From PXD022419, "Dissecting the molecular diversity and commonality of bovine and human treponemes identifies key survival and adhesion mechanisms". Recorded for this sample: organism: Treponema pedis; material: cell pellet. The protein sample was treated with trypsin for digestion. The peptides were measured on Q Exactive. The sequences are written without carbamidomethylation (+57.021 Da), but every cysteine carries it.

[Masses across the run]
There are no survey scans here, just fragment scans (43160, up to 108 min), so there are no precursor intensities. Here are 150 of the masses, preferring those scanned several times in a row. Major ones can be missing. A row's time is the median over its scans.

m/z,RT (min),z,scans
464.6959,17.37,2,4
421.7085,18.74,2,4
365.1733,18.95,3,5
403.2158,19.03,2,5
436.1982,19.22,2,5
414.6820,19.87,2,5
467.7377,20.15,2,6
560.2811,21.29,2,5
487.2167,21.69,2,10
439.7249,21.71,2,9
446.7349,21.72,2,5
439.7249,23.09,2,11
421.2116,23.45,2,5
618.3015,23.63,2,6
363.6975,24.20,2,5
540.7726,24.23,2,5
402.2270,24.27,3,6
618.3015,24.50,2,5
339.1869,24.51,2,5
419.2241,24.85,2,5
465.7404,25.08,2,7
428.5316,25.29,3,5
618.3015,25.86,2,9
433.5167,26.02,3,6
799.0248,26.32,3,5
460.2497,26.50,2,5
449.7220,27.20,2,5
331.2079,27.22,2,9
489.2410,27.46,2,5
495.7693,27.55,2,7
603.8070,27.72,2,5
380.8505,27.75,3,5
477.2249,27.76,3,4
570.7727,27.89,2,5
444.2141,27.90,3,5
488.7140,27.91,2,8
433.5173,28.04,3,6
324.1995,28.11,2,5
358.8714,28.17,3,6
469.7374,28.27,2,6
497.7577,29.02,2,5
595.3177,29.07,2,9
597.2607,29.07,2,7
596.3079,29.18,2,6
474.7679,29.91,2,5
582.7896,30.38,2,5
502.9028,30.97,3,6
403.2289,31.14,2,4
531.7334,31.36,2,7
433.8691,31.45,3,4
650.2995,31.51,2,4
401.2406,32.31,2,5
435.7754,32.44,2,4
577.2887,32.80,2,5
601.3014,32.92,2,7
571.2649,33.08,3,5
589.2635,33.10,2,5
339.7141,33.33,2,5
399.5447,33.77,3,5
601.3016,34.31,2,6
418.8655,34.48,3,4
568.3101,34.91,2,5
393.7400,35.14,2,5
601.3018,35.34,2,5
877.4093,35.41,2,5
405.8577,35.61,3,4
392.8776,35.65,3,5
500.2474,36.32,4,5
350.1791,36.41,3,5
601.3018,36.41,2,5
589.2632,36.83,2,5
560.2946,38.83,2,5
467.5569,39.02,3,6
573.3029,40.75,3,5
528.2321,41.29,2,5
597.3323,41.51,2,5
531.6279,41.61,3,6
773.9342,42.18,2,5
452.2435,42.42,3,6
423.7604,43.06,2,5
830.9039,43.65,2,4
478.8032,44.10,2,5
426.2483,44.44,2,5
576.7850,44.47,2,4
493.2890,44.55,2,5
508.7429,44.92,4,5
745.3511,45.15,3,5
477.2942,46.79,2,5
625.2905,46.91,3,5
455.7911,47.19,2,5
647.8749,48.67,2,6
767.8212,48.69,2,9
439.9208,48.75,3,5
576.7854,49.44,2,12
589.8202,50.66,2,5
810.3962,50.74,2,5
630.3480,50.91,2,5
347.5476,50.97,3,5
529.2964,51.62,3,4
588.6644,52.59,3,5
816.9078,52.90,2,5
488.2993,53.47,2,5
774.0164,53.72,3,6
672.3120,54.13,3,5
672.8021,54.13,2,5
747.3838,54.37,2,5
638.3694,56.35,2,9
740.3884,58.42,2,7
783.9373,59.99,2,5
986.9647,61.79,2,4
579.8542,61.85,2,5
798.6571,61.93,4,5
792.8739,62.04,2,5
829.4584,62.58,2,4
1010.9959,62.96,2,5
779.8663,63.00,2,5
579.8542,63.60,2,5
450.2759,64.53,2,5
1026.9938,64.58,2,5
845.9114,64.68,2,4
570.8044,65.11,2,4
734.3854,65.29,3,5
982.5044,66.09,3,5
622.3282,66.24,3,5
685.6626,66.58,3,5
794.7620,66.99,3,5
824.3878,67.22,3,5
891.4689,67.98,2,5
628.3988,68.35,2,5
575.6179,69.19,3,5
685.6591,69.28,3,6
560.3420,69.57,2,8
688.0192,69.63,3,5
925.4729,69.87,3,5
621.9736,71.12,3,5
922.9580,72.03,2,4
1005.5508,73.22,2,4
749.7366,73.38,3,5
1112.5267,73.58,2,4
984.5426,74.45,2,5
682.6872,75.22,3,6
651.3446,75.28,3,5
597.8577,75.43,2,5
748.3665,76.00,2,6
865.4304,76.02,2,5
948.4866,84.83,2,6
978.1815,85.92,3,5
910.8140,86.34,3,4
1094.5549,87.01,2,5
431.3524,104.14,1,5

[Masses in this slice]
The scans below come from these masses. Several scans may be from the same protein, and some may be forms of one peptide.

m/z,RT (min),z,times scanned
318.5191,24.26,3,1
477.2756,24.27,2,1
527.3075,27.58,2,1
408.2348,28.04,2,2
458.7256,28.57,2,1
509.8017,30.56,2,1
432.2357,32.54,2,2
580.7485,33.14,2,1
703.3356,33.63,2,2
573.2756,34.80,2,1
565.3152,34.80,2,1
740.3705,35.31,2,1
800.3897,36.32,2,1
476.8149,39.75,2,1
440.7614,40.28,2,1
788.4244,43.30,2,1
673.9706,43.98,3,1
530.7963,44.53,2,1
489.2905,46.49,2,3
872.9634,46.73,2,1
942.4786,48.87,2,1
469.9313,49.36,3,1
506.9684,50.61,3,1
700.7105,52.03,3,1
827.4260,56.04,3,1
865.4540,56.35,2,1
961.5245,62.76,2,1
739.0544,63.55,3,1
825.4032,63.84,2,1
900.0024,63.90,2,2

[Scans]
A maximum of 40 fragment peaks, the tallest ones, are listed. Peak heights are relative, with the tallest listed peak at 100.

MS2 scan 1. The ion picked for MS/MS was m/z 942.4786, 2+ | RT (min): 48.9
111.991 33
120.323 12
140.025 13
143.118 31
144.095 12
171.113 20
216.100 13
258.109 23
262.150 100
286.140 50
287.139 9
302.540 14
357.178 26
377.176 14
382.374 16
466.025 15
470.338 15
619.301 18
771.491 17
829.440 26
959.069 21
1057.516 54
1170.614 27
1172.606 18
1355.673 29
Candidate peptides: {"AVDAATNAINNPLLEDSR": "99%"}
From: Cell division protein FtsZ (sZ, S5ZPR1, Treponema pedis)
Peak labels: y_2 (262.150), y_9 (1057.516), b_3 (286.140), a_2 (143.118), y_12 (1355.673), y_10 (1170.614), b_4 (357.178), y_7 (829.440), int. DAA (258.109), b_2 (171.113), y_5 (619.301), y_3 (377.176)

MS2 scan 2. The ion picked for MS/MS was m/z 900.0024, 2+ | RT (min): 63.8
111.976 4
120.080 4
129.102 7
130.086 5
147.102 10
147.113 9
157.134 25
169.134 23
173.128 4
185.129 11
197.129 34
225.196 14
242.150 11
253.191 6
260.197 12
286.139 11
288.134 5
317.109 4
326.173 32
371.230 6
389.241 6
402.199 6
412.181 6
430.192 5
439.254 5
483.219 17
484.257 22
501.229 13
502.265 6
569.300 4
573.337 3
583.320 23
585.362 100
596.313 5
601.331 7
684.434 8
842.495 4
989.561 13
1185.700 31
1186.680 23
Candidate peptides: {"AIGSDGLPVFGTVPVEIK": "99%"}
From: Lipoprotein (TPE_2684, S6A588, Treponema pedis)
Peak labels: y_5 (585.362), int. PV (197.129), int. PVE (326.173), y_11 (1185.700), a_2 (157.134), int. PV-CO (169.134), b_6-H2O (483.219), b_6 (501.229), y_9 (989.561), y_2 (260.197), b_2 (185.129), b_3 (242.150), int. DGL (286.139), y_1 (147.113), y_6 (684.434), y_1-H2O (129.102), int. PVFGTV (601.331), int. PVFGT (502.265), y_3-H2O (371.230), y_3 (389.241), y_1-NH3 (130.086), int. PVEI (439.254), b_7-H2O (596.313), Imm-F (120.080), int. GSDG (317.109), y_8 (842.495)

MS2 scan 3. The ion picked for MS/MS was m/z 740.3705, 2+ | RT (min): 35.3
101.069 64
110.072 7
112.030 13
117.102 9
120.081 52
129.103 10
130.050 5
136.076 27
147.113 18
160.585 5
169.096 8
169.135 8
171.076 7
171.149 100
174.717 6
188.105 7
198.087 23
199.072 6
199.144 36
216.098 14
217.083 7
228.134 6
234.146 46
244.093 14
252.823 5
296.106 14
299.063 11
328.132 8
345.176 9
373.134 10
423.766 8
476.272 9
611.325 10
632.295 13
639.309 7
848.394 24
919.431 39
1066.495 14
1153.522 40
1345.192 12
Candidate peptides: {"VVQSFANEELESK": "99%"}
From: ABC transporter ATP-binding protein/permease (TPE_2324, S6A1M6, Treponema pedis)
Peak labels: a_2 (171.149), Imm-Q (101.069), Imm-F (120.081), y_2 (234.146), y_10 (1153.522), y_8 (919.431), b_2 (199.144), y_7 (848.394), int. QS-H2O (198.087), y_1 (147.113), y_9 (1066.495), int. QS (216.098), int. NE (244.093), y_11-H2O++ (632.295), int. NEE (373.134), y_1-H2O (129.103), y_3-H2O (345.176), y_4 (476.272), int. ES (217.083), int. VQ (228.134), int. ES-H2O (199.072)

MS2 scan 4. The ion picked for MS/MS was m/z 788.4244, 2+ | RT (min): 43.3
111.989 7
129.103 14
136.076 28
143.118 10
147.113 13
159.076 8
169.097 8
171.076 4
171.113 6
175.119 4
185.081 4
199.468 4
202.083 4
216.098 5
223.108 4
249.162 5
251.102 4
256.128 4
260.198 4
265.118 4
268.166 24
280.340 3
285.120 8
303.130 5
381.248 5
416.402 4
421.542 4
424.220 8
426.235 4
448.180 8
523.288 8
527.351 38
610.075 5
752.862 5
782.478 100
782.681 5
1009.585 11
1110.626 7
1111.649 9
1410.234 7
Candidate peptides: {"TGGSYTGGLPGTPAVIK": "99%"}
From: Cell division protein FtsZ (sZ, S5ZPR1, Treponema pedis)
Peak labels: y_8 (782.478), y_5 (527.351), Imm-Y (136.076), int. GLP (268.166), y_1-H2O (129.103), y_1 (147.113), int. GL-CO (143.118), int. PGTPAV (523.288), b_4-H2O (285.120), int. PGTPA (424.220), b_2 (159.076), int. PA (169.097), b_5-H2O (448.180), int. GL (171.113), int. PAVI (381.248), b_4 (303.130), b_3 (216.098), int. YT (265.118), int. PGT (256.128), int. SY-CO (223.108), int. GGS (202.083), y_2 (260.198), int. SY (251.102)

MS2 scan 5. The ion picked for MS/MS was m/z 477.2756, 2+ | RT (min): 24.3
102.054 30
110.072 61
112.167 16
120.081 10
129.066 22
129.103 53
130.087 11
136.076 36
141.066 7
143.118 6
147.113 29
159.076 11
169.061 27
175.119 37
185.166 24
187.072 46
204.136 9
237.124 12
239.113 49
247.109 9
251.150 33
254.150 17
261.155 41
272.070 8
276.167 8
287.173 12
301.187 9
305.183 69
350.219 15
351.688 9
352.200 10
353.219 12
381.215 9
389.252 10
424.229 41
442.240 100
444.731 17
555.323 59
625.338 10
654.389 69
Candidate peptides: {"EGIVIHTGK": "99%"}
From: Translation initiation factor IF-2 (infB, S6A4Y9, Treponema pedis)
Peak labels: y_4 (442.240), y_6 (654.389), y_3 (305.183), Imm-H (110.072), y_5 (555.323), y_1-H2O (129.103), int. HT (239.113), b_2 (187.072), y_4-H2O (424.229), int. IH (251.150), a_1 (102.054), y_1 (147.113), b_2-H2O (169.061), int. VIH (350.219), y_3-H2O (287.173), y_1-NH3 (130.087), a_2 (159.076), int. IHT (352.200), b_4-H2O (381.215), y_2 (204.136)

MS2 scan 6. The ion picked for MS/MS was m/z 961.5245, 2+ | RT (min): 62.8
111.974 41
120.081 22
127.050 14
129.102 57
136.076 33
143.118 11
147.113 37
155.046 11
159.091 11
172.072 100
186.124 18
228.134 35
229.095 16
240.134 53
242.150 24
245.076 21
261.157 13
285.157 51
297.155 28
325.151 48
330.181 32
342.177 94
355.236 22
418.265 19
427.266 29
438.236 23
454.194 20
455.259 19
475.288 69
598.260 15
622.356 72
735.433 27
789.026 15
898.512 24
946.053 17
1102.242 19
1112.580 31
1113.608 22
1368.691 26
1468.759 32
Candidate peptides: {"GNIGIVQQDVYLFGGTIK": "99%"}
From: ABC transporter ATP-binding protein/permease (TPE_2324, S6A1M6, Treponema pedis)
Peak labels: b_2 (172.072), b_4 (342.177), y_6 (622.356), y_5 (475.288), y_1-H2O (129.102), b_3 (285.157), b_4-NH3 (325.151), y_1 (147.113), int. NI (228.134), Imm-Y (136.076), y_10 (1112.580), a_5 (427.266), y_7 (735.433), y_12 (1368.691), y_8 (898.512), b_5-NH3 (438.236), Imm-F (120.081), y_4 (418.265), b_5 (455.259), int. LF (261.157), b_2-NH3 (155.046)

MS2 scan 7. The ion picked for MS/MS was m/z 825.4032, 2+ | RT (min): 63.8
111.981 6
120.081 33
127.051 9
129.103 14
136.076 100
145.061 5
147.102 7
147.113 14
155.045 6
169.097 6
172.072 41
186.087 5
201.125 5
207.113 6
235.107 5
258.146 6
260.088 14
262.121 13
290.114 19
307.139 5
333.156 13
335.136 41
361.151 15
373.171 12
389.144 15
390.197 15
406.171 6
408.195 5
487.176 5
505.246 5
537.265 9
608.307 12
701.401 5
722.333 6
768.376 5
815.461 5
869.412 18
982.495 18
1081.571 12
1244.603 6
Candidate peptides: {"GNYAYVLFNAFNKE": "99%"}
From: Lipoprotein (TPE_2684, S6A588, Treponema pedis)
Peak labels: Imm-Y (136.076), b_3 (335.136), b_2 (172.072), Imm-F (120.081), y_7 (869.412), y_8 (982.495), y_3 (390.197), b_4-NH3 (389.144), int. FNA (333.156), y_3-NH3 (373.171), y_5 (608.307), y_9 (1081.571), y_4 (537.265), b_2-NH3 (155.045), int. YA-CO (207.113), b_4 (406.171), y_6 (722.333), y_2-H2O (258.146), int. NA (186.087), int. YA (235.107), a_3 (307.139)

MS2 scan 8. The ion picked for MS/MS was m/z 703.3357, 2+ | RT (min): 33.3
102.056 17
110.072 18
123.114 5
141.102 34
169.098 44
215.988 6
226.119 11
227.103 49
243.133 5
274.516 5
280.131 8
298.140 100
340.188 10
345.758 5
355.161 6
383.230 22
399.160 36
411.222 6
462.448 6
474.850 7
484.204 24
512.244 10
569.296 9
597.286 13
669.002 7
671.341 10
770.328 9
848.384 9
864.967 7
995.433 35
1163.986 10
Candidate peptides: {"APEIPQEEIHNE": "99%"}
From: Translation initiation factor IF-2 (infB, S6A4Y9, Treponema pedis)
Peak labels: b_3 (298.140), int. PE (227.103), b_2 (169.098), y_3 (399.160), y_8 (995.433), a_2 (141.102), int. PQEE (484.204), a_4 (383.230), Imm-H (110.072), Imm-E (102.056), int. PQEEI (597.286), int. PQ (226.119), y_4 (512.244), int. PEI (340.188), y_6 (770.328), b_3-H2O (280.131), int. PQE (355.161), b_4 (411.222), int. EI (243.133)

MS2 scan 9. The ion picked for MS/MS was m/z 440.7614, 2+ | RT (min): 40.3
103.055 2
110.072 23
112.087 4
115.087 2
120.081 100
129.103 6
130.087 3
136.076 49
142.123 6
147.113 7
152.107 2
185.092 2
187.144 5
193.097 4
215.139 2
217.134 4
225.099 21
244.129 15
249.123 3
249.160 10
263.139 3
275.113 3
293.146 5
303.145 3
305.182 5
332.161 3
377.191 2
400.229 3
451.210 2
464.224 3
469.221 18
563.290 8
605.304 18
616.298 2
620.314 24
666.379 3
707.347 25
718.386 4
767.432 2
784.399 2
Candidate peptides: {"LTFTLGTK": "60%"}
From: Lipoprotein (TPE_2684, S6A588, Treponema pedis), if the peptide is right
Peak labels: Imm-F (120.081), y_1 (147.113), y_1-H2O (129.103), y_3 (305.182), a_2 (187.144), y_6 (666.379), y_1-NH3 (130.087), b_2 (215.139), y_7 (767.432)

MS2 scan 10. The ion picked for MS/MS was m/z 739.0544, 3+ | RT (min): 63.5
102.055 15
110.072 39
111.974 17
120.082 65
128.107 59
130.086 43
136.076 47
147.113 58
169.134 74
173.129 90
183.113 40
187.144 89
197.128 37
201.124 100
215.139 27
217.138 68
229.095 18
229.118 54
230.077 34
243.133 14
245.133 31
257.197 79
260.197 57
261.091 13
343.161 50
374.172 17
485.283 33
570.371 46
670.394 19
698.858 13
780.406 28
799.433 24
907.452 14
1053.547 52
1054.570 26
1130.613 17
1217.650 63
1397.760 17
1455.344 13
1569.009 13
Candidate peptides: {"VTLDNLYETIHEGEVLELK": "90%"}
From: Translation initiation factor IF-2 (infB, S6A4Y9, Treponema pedis)
Peak labels: b_2 (201.124), a_2 (173.129), y_1 (147.113), y_2 (260.197), y_9 (1053.547), int. LDN (343.161), Imm-Y (136.076), y_1-NH3 (130.086), b_2-H2O (183.113), Imm-H (110.072), y_13++ (780.406), Imm-E (102.055), y_12++ (698.858)

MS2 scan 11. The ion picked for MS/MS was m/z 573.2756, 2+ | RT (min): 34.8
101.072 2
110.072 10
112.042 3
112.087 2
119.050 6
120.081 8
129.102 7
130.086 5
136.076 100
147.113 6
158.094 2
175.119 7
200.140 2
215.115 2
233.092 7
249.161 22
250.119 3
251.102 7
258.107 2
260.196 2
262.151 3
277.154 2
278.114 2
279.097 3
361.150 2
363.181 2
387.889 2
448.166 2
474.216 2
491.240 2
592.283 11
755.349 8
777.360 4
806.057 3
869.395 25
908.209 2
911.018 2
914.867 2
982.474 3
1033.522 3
Candidate peptides: {"YLNYTQMGR": "99%"}
From: ABC transporter ATP-binding protein/permease (TPE_2324, S6A1M6, Treponema pedis)
Peak labels: Imm-Y (136.076), y_7 (869.395), a_2 (249.161), y_5 (592.283), y_6 (755.349), y_1 (175.119), y_8 (982.474), int. NY-CO (250.119), b_2 (277.154), Imm-R-NH3 (112.087), int. NY (278.114), y_4 (491.240), y_4-NH3 (474.216), y_1-NH3 (158.094), y_3 (363.181), Imm-Q (101.072), y_2-NH3 (215.115)

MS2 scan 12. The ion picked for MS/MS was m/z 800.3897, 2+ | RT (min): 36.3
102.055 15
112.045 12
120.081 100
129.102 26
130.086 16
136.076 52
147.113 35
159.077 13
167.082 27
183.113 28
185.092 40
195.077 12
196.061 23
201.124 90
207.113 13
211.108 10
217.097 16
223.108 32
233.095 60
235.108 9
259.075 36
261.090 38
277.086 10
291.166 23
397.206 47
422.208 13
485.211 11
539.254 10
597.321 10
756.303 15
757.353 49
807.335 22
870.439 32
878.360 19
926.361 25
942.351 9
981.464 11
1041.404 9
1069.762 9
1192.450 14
Candidate peptides: {"EVTGTNQICSISYK": "90%"}
From: Pyruvate kinase (pyk, S6A906, Treponema pedis)
Peak labels: a_2 (201.124), Imm-Y (136.076), y_6 (757.353), y_3 (397.206), y_1 (147.113), y_7 (870.439), y_1-H2O (129.102), y_1-NH3 (130.086), a_1 (102.055), y_8-NH3 (981.464), b_2-H2O (211.108), y_5 (597.321)

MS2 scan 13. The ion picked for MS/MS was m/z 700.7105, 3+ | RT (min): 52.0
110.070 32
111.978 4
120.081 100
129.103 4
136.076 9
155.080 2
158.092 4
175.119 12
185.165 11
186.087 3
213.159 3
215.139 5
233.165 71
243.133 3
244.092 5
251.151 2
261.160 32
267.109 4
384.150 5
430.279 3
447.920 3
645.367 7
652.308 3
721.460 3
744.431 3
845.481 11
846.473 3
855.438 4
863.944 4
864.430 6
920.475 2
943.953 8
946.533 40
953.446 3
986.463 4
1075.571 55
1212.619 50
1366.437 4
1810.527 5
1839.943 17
Candidate peptides: {"LFLENASLHETTVTNALAR": "99%"}
From: Pyruvate kinase (pyk, S6A906, Treponema pedis)
Peak labels: Imm-F (120.081), a_2 (233.165), y_10 (1075.571), y_11 (1212.619), y_9 (946.533), b_2 (261.160), Imm-H (110.070), y_17 (1839.943), y_1 (175.119), y_8 (845.481), y_6 (645.367), int. LE-CO (215.139), int. EN (244.092), int. HE (267.109), y_16-NH3++ (855.438), y_16++ (863.944), y_1-NH3 (158.092), int. LE (243.133), y_7 (744.431), int. NA (186.087), y_4 (430.279), int. LH (251.151), y_17++ (920.475)

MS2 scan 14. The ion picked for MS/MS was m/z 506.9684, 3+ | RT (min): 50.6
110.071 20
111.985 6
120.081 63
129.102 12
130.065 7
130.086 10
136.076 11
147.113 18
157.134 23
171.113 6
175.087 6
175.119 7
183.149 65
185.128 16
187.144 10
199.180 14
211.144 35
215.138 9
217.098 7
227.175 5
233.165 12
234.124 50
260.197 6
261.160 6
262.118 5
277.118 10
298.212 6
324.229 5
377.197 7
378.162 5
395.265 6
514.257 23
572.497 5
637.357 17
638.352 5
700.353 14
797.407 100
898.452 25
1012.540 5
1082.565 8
Candidate peptides: {"IPIIAITPSVHAMR": "99%"}
From: Pyruvate kinase (pyk, S6A906, Treponema pedis)
Peak labels: y_7 (797.407), a_2 (183.149), b_2 (211.144), y_8 (898.452), int. IA-CO (157.134), y_4 (514.257), Imm-H (110.071), int. IA (185.128), y_6 (700.353), int. II-CO (199.180), int. IT-CO (187.144), int. IT (215.138), y_10 (1082.565), y_3 (377.197), y_1 (175.119), int. IIA (298.212), int. PIIA (395.265), int. II (227.175), b_3 (324.229)

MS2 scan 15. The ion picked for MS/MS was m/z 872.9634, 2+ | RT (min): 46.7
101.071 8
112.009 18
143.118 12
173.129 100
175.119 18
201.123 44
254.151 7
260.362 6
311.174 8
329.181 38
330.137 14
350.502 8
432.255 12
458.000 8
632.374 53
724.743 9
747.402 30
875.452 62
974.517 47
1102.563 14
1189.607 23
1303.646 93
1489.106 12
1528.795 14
Candidate peptides: {"TVAGINSQVQDSLSGIR": "99%"}
From: ABC transporter ATP-binding protein/permease (TPE_2324, S6A1M6, Treponema pedis)
Peak labels: a_2 (173.129), y_12 (1303.646), y_8 (875.452), y_6 (632.374), y_9 (974.517), b_2 (201.123), b_4 (329.181), y_7 (747.402), y_11 (1189.607), y_1 (175.119), y_10 (1102.563), int. NSQ (330.137), y_4 (432.255), Imm-Q (101.071), b_4-H2O (311.174), b_3-H2O (254.151)

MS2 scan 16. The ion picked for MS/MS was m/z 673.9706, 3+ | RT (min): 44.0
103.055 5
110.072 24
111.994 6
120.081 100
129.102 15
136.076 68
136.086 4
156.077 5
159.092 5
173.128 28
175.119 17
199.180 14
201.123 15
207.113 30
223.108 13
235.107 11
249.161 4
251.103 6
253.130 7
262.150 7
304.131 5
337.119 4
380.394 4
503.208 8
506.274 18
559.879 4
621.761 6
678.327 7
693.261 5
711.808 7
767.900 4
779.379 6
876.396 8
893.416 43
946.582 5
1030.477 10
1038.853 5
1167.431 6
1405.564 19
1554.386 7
Candidate peptides: {"LSFSYYDNHNTGDMISR": "99%"}
From: ABC transporter ATP-binding protein/permease (TPE_2324, S6A1M6, Treponema pedis)
Peak labels: Imm-F (120.081), Imm-Y (136.076), y_8 (893.416), int. SF-CO (207.113), a_2 (173.128), Imm-H (110.072), y_12-NH3 (1405.564), y_4 (506.274), y_1 (175.119), b_2 (201.123), int. SY-CO (223.108), int. SF (235.107), y_9 (1030.477), y_8-NH3 (876.396), y_12++ (711.808), y_2 (262.150), y_6 (678.327), int. SY (251.103), y_11-NH3++ (621.761), y_7 (779.379)

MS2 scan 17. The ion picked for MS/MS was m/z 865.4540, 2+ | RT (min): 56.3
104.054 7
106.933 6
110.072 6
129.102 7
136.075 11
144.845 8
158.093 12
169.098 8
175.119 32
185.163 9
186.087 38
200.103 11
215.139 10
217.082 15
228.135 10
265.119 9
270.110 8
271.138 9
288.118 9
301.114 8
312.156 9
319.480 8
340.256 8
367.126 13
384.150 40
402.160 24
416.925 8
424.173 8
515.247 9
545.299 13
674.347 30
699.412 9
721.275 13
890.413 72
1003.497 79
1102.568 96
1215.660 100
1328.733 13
Candidate peptides: {"NADTILVITDEGIAER": "99%"}
From: ABC transporter ATP-binding protein/permease (TPE_2324, S6A1M6, Treponema pedis)
Peak labels: y_11 (1215.660), y_10 (1102.568), y_9 (1003.497), y_8 (890.413), b_4-H2O (384.150), b_2 (186.087), y_1 (175.119), y_6 (674.347), b_4 (402.160), int. DT (217.082), y_12 (1328.733), y_5 (545.299), a_2 (158.093), int. TI (215.139), int. ADT (288.118), b_5 (515.247), b_3 (301.114)

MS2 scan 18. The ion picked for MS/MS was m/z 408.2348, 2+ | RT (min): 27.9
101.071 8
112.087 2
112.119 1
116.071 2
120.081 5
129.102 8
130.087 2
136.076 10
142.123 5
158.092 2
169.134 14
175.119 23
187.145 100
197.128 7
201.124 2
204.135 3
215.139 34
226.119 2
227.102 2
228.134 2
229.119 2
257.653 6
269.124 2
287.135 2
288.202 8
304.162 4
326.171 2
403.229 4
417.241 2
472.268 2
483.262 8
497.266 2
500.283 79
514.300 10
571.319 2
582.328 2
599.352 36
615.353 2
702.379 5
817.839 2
Candidate peptides: {"LSTPEIR": "90%"}
From: Translation initiation factor IF-2 (infB, S6A4Y9, Treponema pedis)
Peak labels: y_1 (175.119), y_4 (514.300), y_2 (288.202), y_4++ (257.653), y_6 (702.379), y_5 (615.353), Imm-R-NH3 (112.087), y_1-NH3 (158.092), b_2 (201.124)

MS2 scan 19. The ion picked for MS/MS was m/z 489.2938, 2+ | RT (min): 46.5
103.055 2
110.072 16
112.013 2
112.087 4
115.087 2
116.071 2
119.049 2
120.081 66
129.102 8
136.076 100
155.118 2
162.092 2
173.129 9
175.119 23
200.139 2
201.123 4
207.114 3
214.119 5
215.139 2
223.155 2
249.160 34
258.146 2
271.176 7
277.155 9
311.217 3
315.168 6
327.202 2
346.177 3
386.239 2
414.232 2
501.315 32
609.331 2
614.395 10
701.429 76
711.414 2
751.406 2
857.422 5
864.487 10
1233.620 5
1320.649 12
Candidate peptides: {"LYSLGGVLR": "99%"}
From: Lipoprotein (TPE_2684, S6A588, Treponema pedis)
Peak labels: Imm-Y (136.076), y_7 (701.429), a_2 (249.160), y_5 (501.315), y_1 (175.119), y_6 (614.395), y_8 (864.487), int. SL-CO (173.129), b_2 (277.155), y_2-NH3 (271.176), int. SLGG (315.168), int. GGV (214.119), Imm-R-NH3 (112.087), int. SL (201.123), b_3-H2O (346.177), int. LGGV (327.202), int. SLG (258.146)

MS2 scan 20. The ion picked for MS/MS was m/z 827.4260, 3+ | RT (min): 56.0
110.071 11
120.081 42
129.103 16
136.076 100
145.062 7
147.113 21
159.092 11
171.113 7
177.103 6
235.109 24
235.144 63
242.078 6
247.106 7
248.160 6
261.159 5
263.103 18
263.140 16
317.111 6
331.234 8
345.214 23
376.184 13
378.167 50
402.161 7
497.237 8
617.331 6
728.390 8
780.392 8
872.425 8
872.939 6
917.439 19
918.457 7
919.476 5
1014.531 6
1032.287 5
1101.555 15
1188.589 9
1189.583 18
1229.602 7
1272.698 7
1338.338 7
Candidate peptides: {"YVDFIVANTDLQALHYSNAPTK": "90%"}
From: Cell division protein FtsZ (sZ, S5ZPR1, Treponema pedis)
Peak labels: Imm-Y (136.076), a_2 (235.144), b_3 (378.167), Imm-F (120.081), int. DF-CO (235.109), y_3 (345.214), y_1 (147.113), y_8 (917.439), int. DF (263.103), y_1-H2O (129.103), b_2 (263.140), y_10 (1101.555), int. DFI (376.184), Imm-H (110.071), y_16++ (872.425), y_7 (780.392), int. ANTD (402.161), int. VA (171.113), y_2 (248.160), y_6 (617.331), int. FI (261.159)

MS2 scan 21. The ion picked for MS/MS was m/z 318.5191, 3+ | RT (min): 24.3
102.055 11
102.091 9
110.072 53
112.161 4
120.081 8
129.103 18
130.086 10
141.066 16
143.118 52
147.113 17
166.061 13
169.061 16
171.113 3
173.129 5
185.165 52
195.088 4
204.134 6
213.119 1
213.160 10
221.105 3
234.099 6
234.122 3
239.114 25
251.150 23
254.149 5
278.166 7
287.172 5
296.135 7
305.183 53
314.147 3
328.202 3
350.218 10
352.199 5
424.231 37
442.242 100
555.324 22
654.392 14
The same neutral mass as scan 5, in a different charge state and at about the same time. The peaks in common include that scan's y_1, y_2, y_3, y_4, y_5 and y_6.
Candidate peptides: {"EGIVIHTGK": "99%"}
From: Translation initiation factor IF-2 (infB, S6A4Y9, Treponema pedis)
Peak labels: y_4 (442.242), Imm-H (110.072), y_3 (305.183), int. GI-CO (143.118), int. IV-CO (185.165), y_4-H2O (424.231), int. HT (239.114), int. IH (251.150), y_5 (555.324), y_1-H2O (129.103), y_1 (147.113), b_2-H2O (169.061), y_6 (654.392), a_1 (102.055), int. IV (213.160), int. VIH (350.218), y_1-NH3 (130.086), int. HTG (296.135), y_5++ (278.166), y_2 (204.134), int. IHT (352.199), y_3-H2O (287.172), int. GI (171.113), int. HT-H2O (221.105)

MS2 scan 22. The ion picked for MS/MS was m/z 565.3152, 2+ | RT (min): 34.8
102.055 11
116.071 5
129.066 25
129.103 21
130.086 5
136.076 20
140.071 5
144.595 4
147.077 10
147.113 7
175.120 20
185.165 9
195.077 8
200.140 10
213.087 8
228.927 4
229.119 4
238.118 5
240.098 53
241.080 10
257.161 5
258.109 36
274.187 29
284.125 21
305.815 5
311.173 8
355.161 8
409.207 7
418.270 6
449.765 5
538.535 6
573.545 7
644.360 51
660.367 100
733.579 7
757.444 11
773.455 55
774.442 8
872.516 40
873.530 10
Candidate peptides: {"EQVIGTVEVR": "90%"}
From: Translation initiation factor IF-2 (infB, S6A4Y9, Treponema pedis)
Peak labels: y_6 (660.367), y_7 (773.455), b_2-H2O (240.098), y_8 (872.516), b_2 (258.109), y_2 (274.187), y_1 (175.120), a_1 (102.055), b_2-NH3 (241.080), y_2-NH3 (257.161), int. VE (229.119)

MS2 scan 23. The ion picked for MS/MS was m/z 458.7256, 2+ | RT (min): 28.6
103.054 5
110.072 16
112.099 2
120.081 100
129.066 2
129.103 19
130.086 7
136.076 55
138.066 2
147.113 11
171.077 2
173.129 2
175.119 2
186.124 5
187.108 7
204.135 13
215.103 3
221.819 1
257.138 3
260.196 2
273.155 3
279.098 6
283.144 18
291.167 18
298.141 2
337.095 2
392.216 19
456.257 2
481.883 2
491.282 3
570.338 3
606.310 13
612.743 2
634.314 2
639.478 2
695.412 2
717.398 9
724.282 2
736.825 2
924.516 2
Candidate peptides: {"FYDVTSGK": "99%"}
From: ABC transporter ATP-binding protein/permease (TPE_2324, S6A1M6, Treponema pedis)
Peak labels: Imm-F (120.081), Imm-Y (136.076), y_4 (392.216), y_1-H2O (129.103), y_3 (291.167), a_2 (283.144), y_2 (204.135), y_6 (606.310), y_1 (147.113), y_1-NH3 (130.086), y_2-NH3 (187.108), int. YD (279.098), y_2-H2O (186.124), int. DV (215.103), y_5 (491.282), y_3-H2O (273.155)

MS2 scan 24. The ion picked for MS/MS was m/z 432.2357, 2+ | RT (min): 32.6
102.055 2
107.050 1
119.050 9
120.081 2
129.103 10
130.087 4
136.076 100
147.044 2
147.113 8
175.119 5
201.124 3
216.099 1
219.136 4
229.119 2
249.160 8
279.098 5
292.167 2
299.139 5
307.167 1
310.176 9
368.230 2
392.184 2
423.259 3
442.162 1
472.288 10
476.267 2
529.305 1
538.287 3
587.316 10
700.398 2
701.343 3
Candidate peptides: {"[+42.0106]-VSYSPLR": "80%"}
From: Uncharacterized protein (FUT82_08780, A0AAE6IUD1, Treponema phagedenis), if the peptide is right
Peak labels: Imm-Y (136.076), y_4 (472.288), y_1 (175.119), a_2 (201.124), b_3 (392.184), y_3-NH3 (368.230), b_2 (229.119)

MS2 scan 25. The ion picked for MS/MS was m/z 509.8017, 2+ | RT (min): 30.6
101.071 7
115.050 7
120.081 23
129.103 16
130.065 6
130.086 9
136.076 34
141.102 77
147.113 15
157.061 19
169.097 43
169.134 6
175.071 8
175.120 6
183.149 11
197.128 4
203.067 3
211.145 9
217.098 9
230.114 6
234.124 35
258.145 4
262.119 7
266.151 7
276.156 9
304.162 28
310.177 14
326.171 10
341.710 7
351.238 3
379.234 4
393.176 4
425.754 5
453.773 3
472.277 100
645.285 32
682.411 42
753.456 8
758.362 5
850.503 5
Candidate peptides: {"PAPAPIPVEK": "99%"}
From: Translation initiation factor IF-2 (infB, S6A4Y9, Treponema pedis)
Peak labels: y_4 (472.277), a_2 (141.102), b_2 (169.097), y_6 (682.411), y_1-H2O (129.103), y_1 (147.113), int. PI-CO (183.149), int. PVE (326.171), y_1-NH3 (130.086), y_2 (276.156), int. PI (211.145), y_7 (753.456), b_3 (266.151), y_6++ (341.710), int. PV-CO (169.134), y_8 (850.503), y_8++ (425.754), int. PV (197.128), y_2-H2O (258.145), int. PAPI (379.234)

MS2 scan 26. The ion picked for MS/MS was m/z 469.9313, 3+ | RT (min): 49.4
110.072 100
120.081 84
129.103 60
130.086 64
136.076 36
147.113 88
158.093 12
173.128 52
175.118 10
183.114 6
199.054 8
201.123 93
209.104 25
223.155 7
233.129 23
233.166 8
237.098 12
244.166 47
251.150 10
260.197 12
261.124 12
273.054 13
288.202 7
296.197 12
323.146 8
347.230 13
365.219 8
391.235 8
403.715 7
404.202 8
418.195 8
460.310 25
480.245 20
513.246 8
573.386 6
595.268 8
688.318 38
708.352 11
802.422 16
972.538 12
Candidate peptides: {"NAHIHDFILSLK": "99%"}
From: ABC transporter ATP-binding protein/permease (TPE_2324, S6A1M6, Treponema pedis)
Peak labels: Imm-H (110.072), int. LS (201.123), y_1 (147.113), Imm-F (120.081), y_1-NH3 (130.086), y_1-H2O (129.103), int. LS-CO (173.128), b_6 (688.318), int. AH (209.104), y_4 (460.310), y_3 (347.230), y_2 (260.197), y_8 (972.538), a_2 (158.093), int. HI (251.150), b_3 (323.146), int. IHDF (513.246), b_7++ (418.195), int. HI-CO (223.155), int. LS-H2O (183.114), y_5 (573.386)

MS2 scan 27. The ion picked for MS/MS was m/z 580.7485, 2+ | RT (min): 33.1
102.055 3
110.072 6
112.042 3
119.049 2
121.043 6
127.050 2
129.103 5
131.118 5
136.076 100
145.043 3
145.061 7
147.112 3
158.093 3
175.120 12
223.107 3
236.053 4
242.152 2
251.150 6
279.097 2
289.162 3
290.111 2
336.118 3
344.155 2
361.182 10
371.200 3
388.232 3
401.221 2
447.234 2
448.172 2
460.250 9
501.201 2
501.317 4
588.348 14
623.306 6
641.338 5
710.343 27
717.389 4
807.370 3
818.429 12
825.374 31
Candidate peptides: {"DGYDSYVGER": "99%"}
From: ABC transporter ATP-binding protein/permease (TPE_2324, S6A1M6, Treponema pedis)
Peak labels: Imm-Y (136.076), y_7 (825.374), y_6 (710.343), y_1 (175.120), y_3 (361.182), y_4 (460.250), a_2 (145.061), y_5 (623.306), b_3 (336.118), Imm-E (102.055), y_1-NH3 (158.093), int. YD (279.097), y_3-NH3 (344.155)

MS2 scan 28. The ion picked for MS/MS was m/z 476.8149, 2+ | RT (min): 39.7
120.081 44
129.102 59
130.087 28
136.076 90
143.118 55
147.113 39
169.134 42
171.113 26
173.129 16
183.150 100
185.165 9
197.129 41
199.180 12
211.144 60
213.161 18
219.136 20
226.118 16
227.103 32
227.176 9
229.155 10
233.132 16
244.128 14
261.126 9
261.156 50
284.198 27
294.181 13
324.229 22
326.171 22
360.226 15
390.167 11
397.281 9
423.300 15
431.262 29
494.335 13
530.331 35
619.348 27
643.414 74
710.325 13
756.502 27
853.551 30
Candidate peptides: {"VPIIVAVNK": "99%"}
From: Translation initiation factor IF-2 (infB, S6A4Y9, Treponema pedis)
Peak labels: y_6 (643.414), y_1-H2O (129.102), y_2 (261.156), a_2 (169.134), b_2 (197.129), y_1 (147.113), y_5 (530.331), y_8 (853.551), y_4 (431.262), y_1-NH3 (130.087), y_7 (756.502), int. IVA (284.198), int. PII (324.229), y_3 (360.226), b_4 (423.300), y_2-NH3 (244.128), int. PIIVA (494.335), int. IIVA (397.281)

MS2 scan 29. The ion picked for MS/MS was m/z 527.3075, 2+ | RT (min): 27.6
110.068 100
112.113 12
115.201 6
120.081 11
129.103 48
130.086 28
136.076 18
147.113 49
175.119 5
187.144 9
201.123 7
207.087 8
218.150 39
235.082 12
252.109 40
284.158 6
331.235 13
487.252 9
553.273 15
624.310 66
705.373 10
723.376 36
Candidate peptides: {"HNSTIAVIAK": "99%"}
From: Pyruvate kinase (pyk, S6A906, Treponema pedis)
Peak labels: b_6 (624.310), y_1 (147.113), y_1-H2O (129.103), b_2 (252.109), y_2 (218.150), b_7 (723.376), y_1-NH3 (130.086), b_5 (553.273), y_3 (331.235), b_2-NH3 (235.082), b_7-H2O (705.373), y_2-NH3 (201.123)

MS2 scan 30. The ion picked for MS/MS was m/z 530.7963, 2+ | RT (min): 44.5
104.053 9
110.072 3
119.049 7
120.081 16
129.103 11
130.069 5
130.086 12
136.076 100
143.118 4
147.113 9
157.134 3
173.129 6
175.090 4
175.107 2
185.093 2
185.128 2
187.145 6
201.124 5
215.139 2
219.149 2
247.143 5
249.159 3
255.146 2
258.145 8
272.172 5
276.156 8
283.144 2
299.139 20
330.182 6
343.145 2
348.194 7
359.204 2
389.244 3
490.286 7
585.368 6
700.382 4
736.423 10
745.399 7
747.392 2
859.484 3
Candidate peptides: {"TTICSLLPR": "90%"}
From: ABC transporter ATP-binding protein/permease (TPE_2324, S6A1M6, Treponema pedis)
Peak labels: y_6 (745.399), y_5 (585.368), y_2 (272.172), a_2 (175.107), b_2-H2O (185.093), y_2-NH3 (255.146)

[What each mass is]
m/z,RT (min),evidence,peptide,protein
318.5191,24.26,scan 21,EGIVIHTGK,infB
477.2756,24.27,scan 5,EGIVIHTGK,infB
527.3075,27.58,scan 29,HNSTIAVIAK,pyk
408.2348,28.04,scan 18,LSTPEIR,infB
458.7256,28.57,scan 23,FYDVTSGK,ABC transporter ATP-binding protein/permease (S6A1M6)
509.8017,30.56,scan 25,PAPAPIPVEK,infB
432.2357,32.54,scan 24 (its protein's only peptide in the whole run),[+42.0106]-VSYSPLR (uncertain),"Uncharacterized protein (A0AAE6IUD1), if the peptide is right (rests on one peptide)"
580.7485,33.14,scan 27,DGYDSYVGER,ABC transporter ATP-binding protein/permease (S6A1M6)
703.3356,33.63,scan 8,APEIPQEEIHNE,infB
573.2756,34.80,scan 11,YLNYTQMGR,ABC transporter ATP-binding protein/permease (S6A1M6)
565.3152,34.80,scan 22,EQVIGTVEVR,infB
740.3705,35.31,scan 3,VVQSFANEELESK,ABC transporter ATP-binding protein/permease (S6A1M6)
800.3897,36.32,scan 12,EVTGTNQICSISYK,pyk
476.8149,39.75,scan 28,VPIIVAVNK,infB
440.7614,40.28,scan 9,LTFTLGTK (uncertain),"Lipoprotein (S6A588), if the peptide is right"
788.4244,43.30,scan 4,TGGSYTGGLPGTPAVIK,Cell division protein FtsZ (S5ZPR1)
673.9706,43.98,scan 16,LSFSYYDNHNTGDMISR,ABC transporter ATP-binding protein/permease (S6A1M6)
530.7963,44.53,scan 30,TTICSLLPR,ABC transporter ATP-binding protein/permease (S6A1M6)
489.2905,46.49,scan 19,LYSLGGVLR,Lipoprotein (S6A588)
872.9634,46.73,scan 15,TVAGINSQVQDSLSGIR,ABC transporter ATP-binding protein/permease (S6A1M6)
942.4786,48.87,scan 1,AVDAATNAINNPLLEDSR,Cell division protein FtsZ (S5ZPR1)
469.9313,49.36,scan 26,NAHIHDFILSLK,ABC transporter ATP-binding protein/permease (S6A1M6)
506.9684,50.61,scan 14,IPIIAITPSVHAMR,pyk
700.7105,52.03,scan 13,LFLENASLHETTVTNALAR,pyk
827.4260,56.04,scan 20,YVDFIVANTDLQALHYSNAPTK,Cell division protein FtsZ (S5ZPR1)
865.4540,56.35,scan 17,NADTILVITDEGIAER,ABC transporter ATP-binding protein/permease (S6A1M6)
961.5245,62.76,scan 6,GNIGIVQQDVYLFGGTIK,ABC transporter ATP-binding protein/permease (S6A1M6)
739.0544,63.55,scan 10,VTLDNLYETIHEGEVLELK,infB
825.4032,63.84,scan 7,GNYAYVLFNAFNKE,Lipoprotein (S6A588)
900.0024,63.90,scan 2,AIGSDGLPVFGTVPVEIK,Lipoprotein (S6A588)

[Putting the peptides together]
- Scans 1, 4 and 20: 3 peptides of Cell division protein FtsZ (sZ, S5ZPR1, Treponema pedis). These scans cover residues 21-37, 59-80 and 259-276 of its 448 residues.
- Scans 2, 7 and 19: 3 peptides of Lipoprotein (TPE_2684, S6A588, Treponema pedis). These scans cover residues 39-56, 308-321 and 329-337 of its 793 residues. Scan 9 may belong here too.
- Scans 3, 6, 11, 15, 16, 17, 23, 26, 27 and 30: 10 peptides of ABC transporter ATP-binding protein/permease (TPE_2324, S6A1M6, Treponema pedis). These scans cover residues 113-129, 201-230, 244-252, 386-402, 420-437, 458-479 and 546-561 of its 583 residues.
- Scans 5, 8, 10, 18, 21, 22, 25 and 28: 7 peptides of Translation initiation factor IF-2 (infB, S6A4Y9, Treponema pedis). These scans cover residues 238-247, 476-484, 657-675, 696-702, 778-787, 819-827 and 883-894 of its 894 residues.
- Scans 12, 13, 14 and 29: 4 peptides of Pyruvate kinase (pyk, S6A906, Treponema pedis). These scans cover residues 95-108, 208-217, 341-359 and 393-406 of its 471 residues.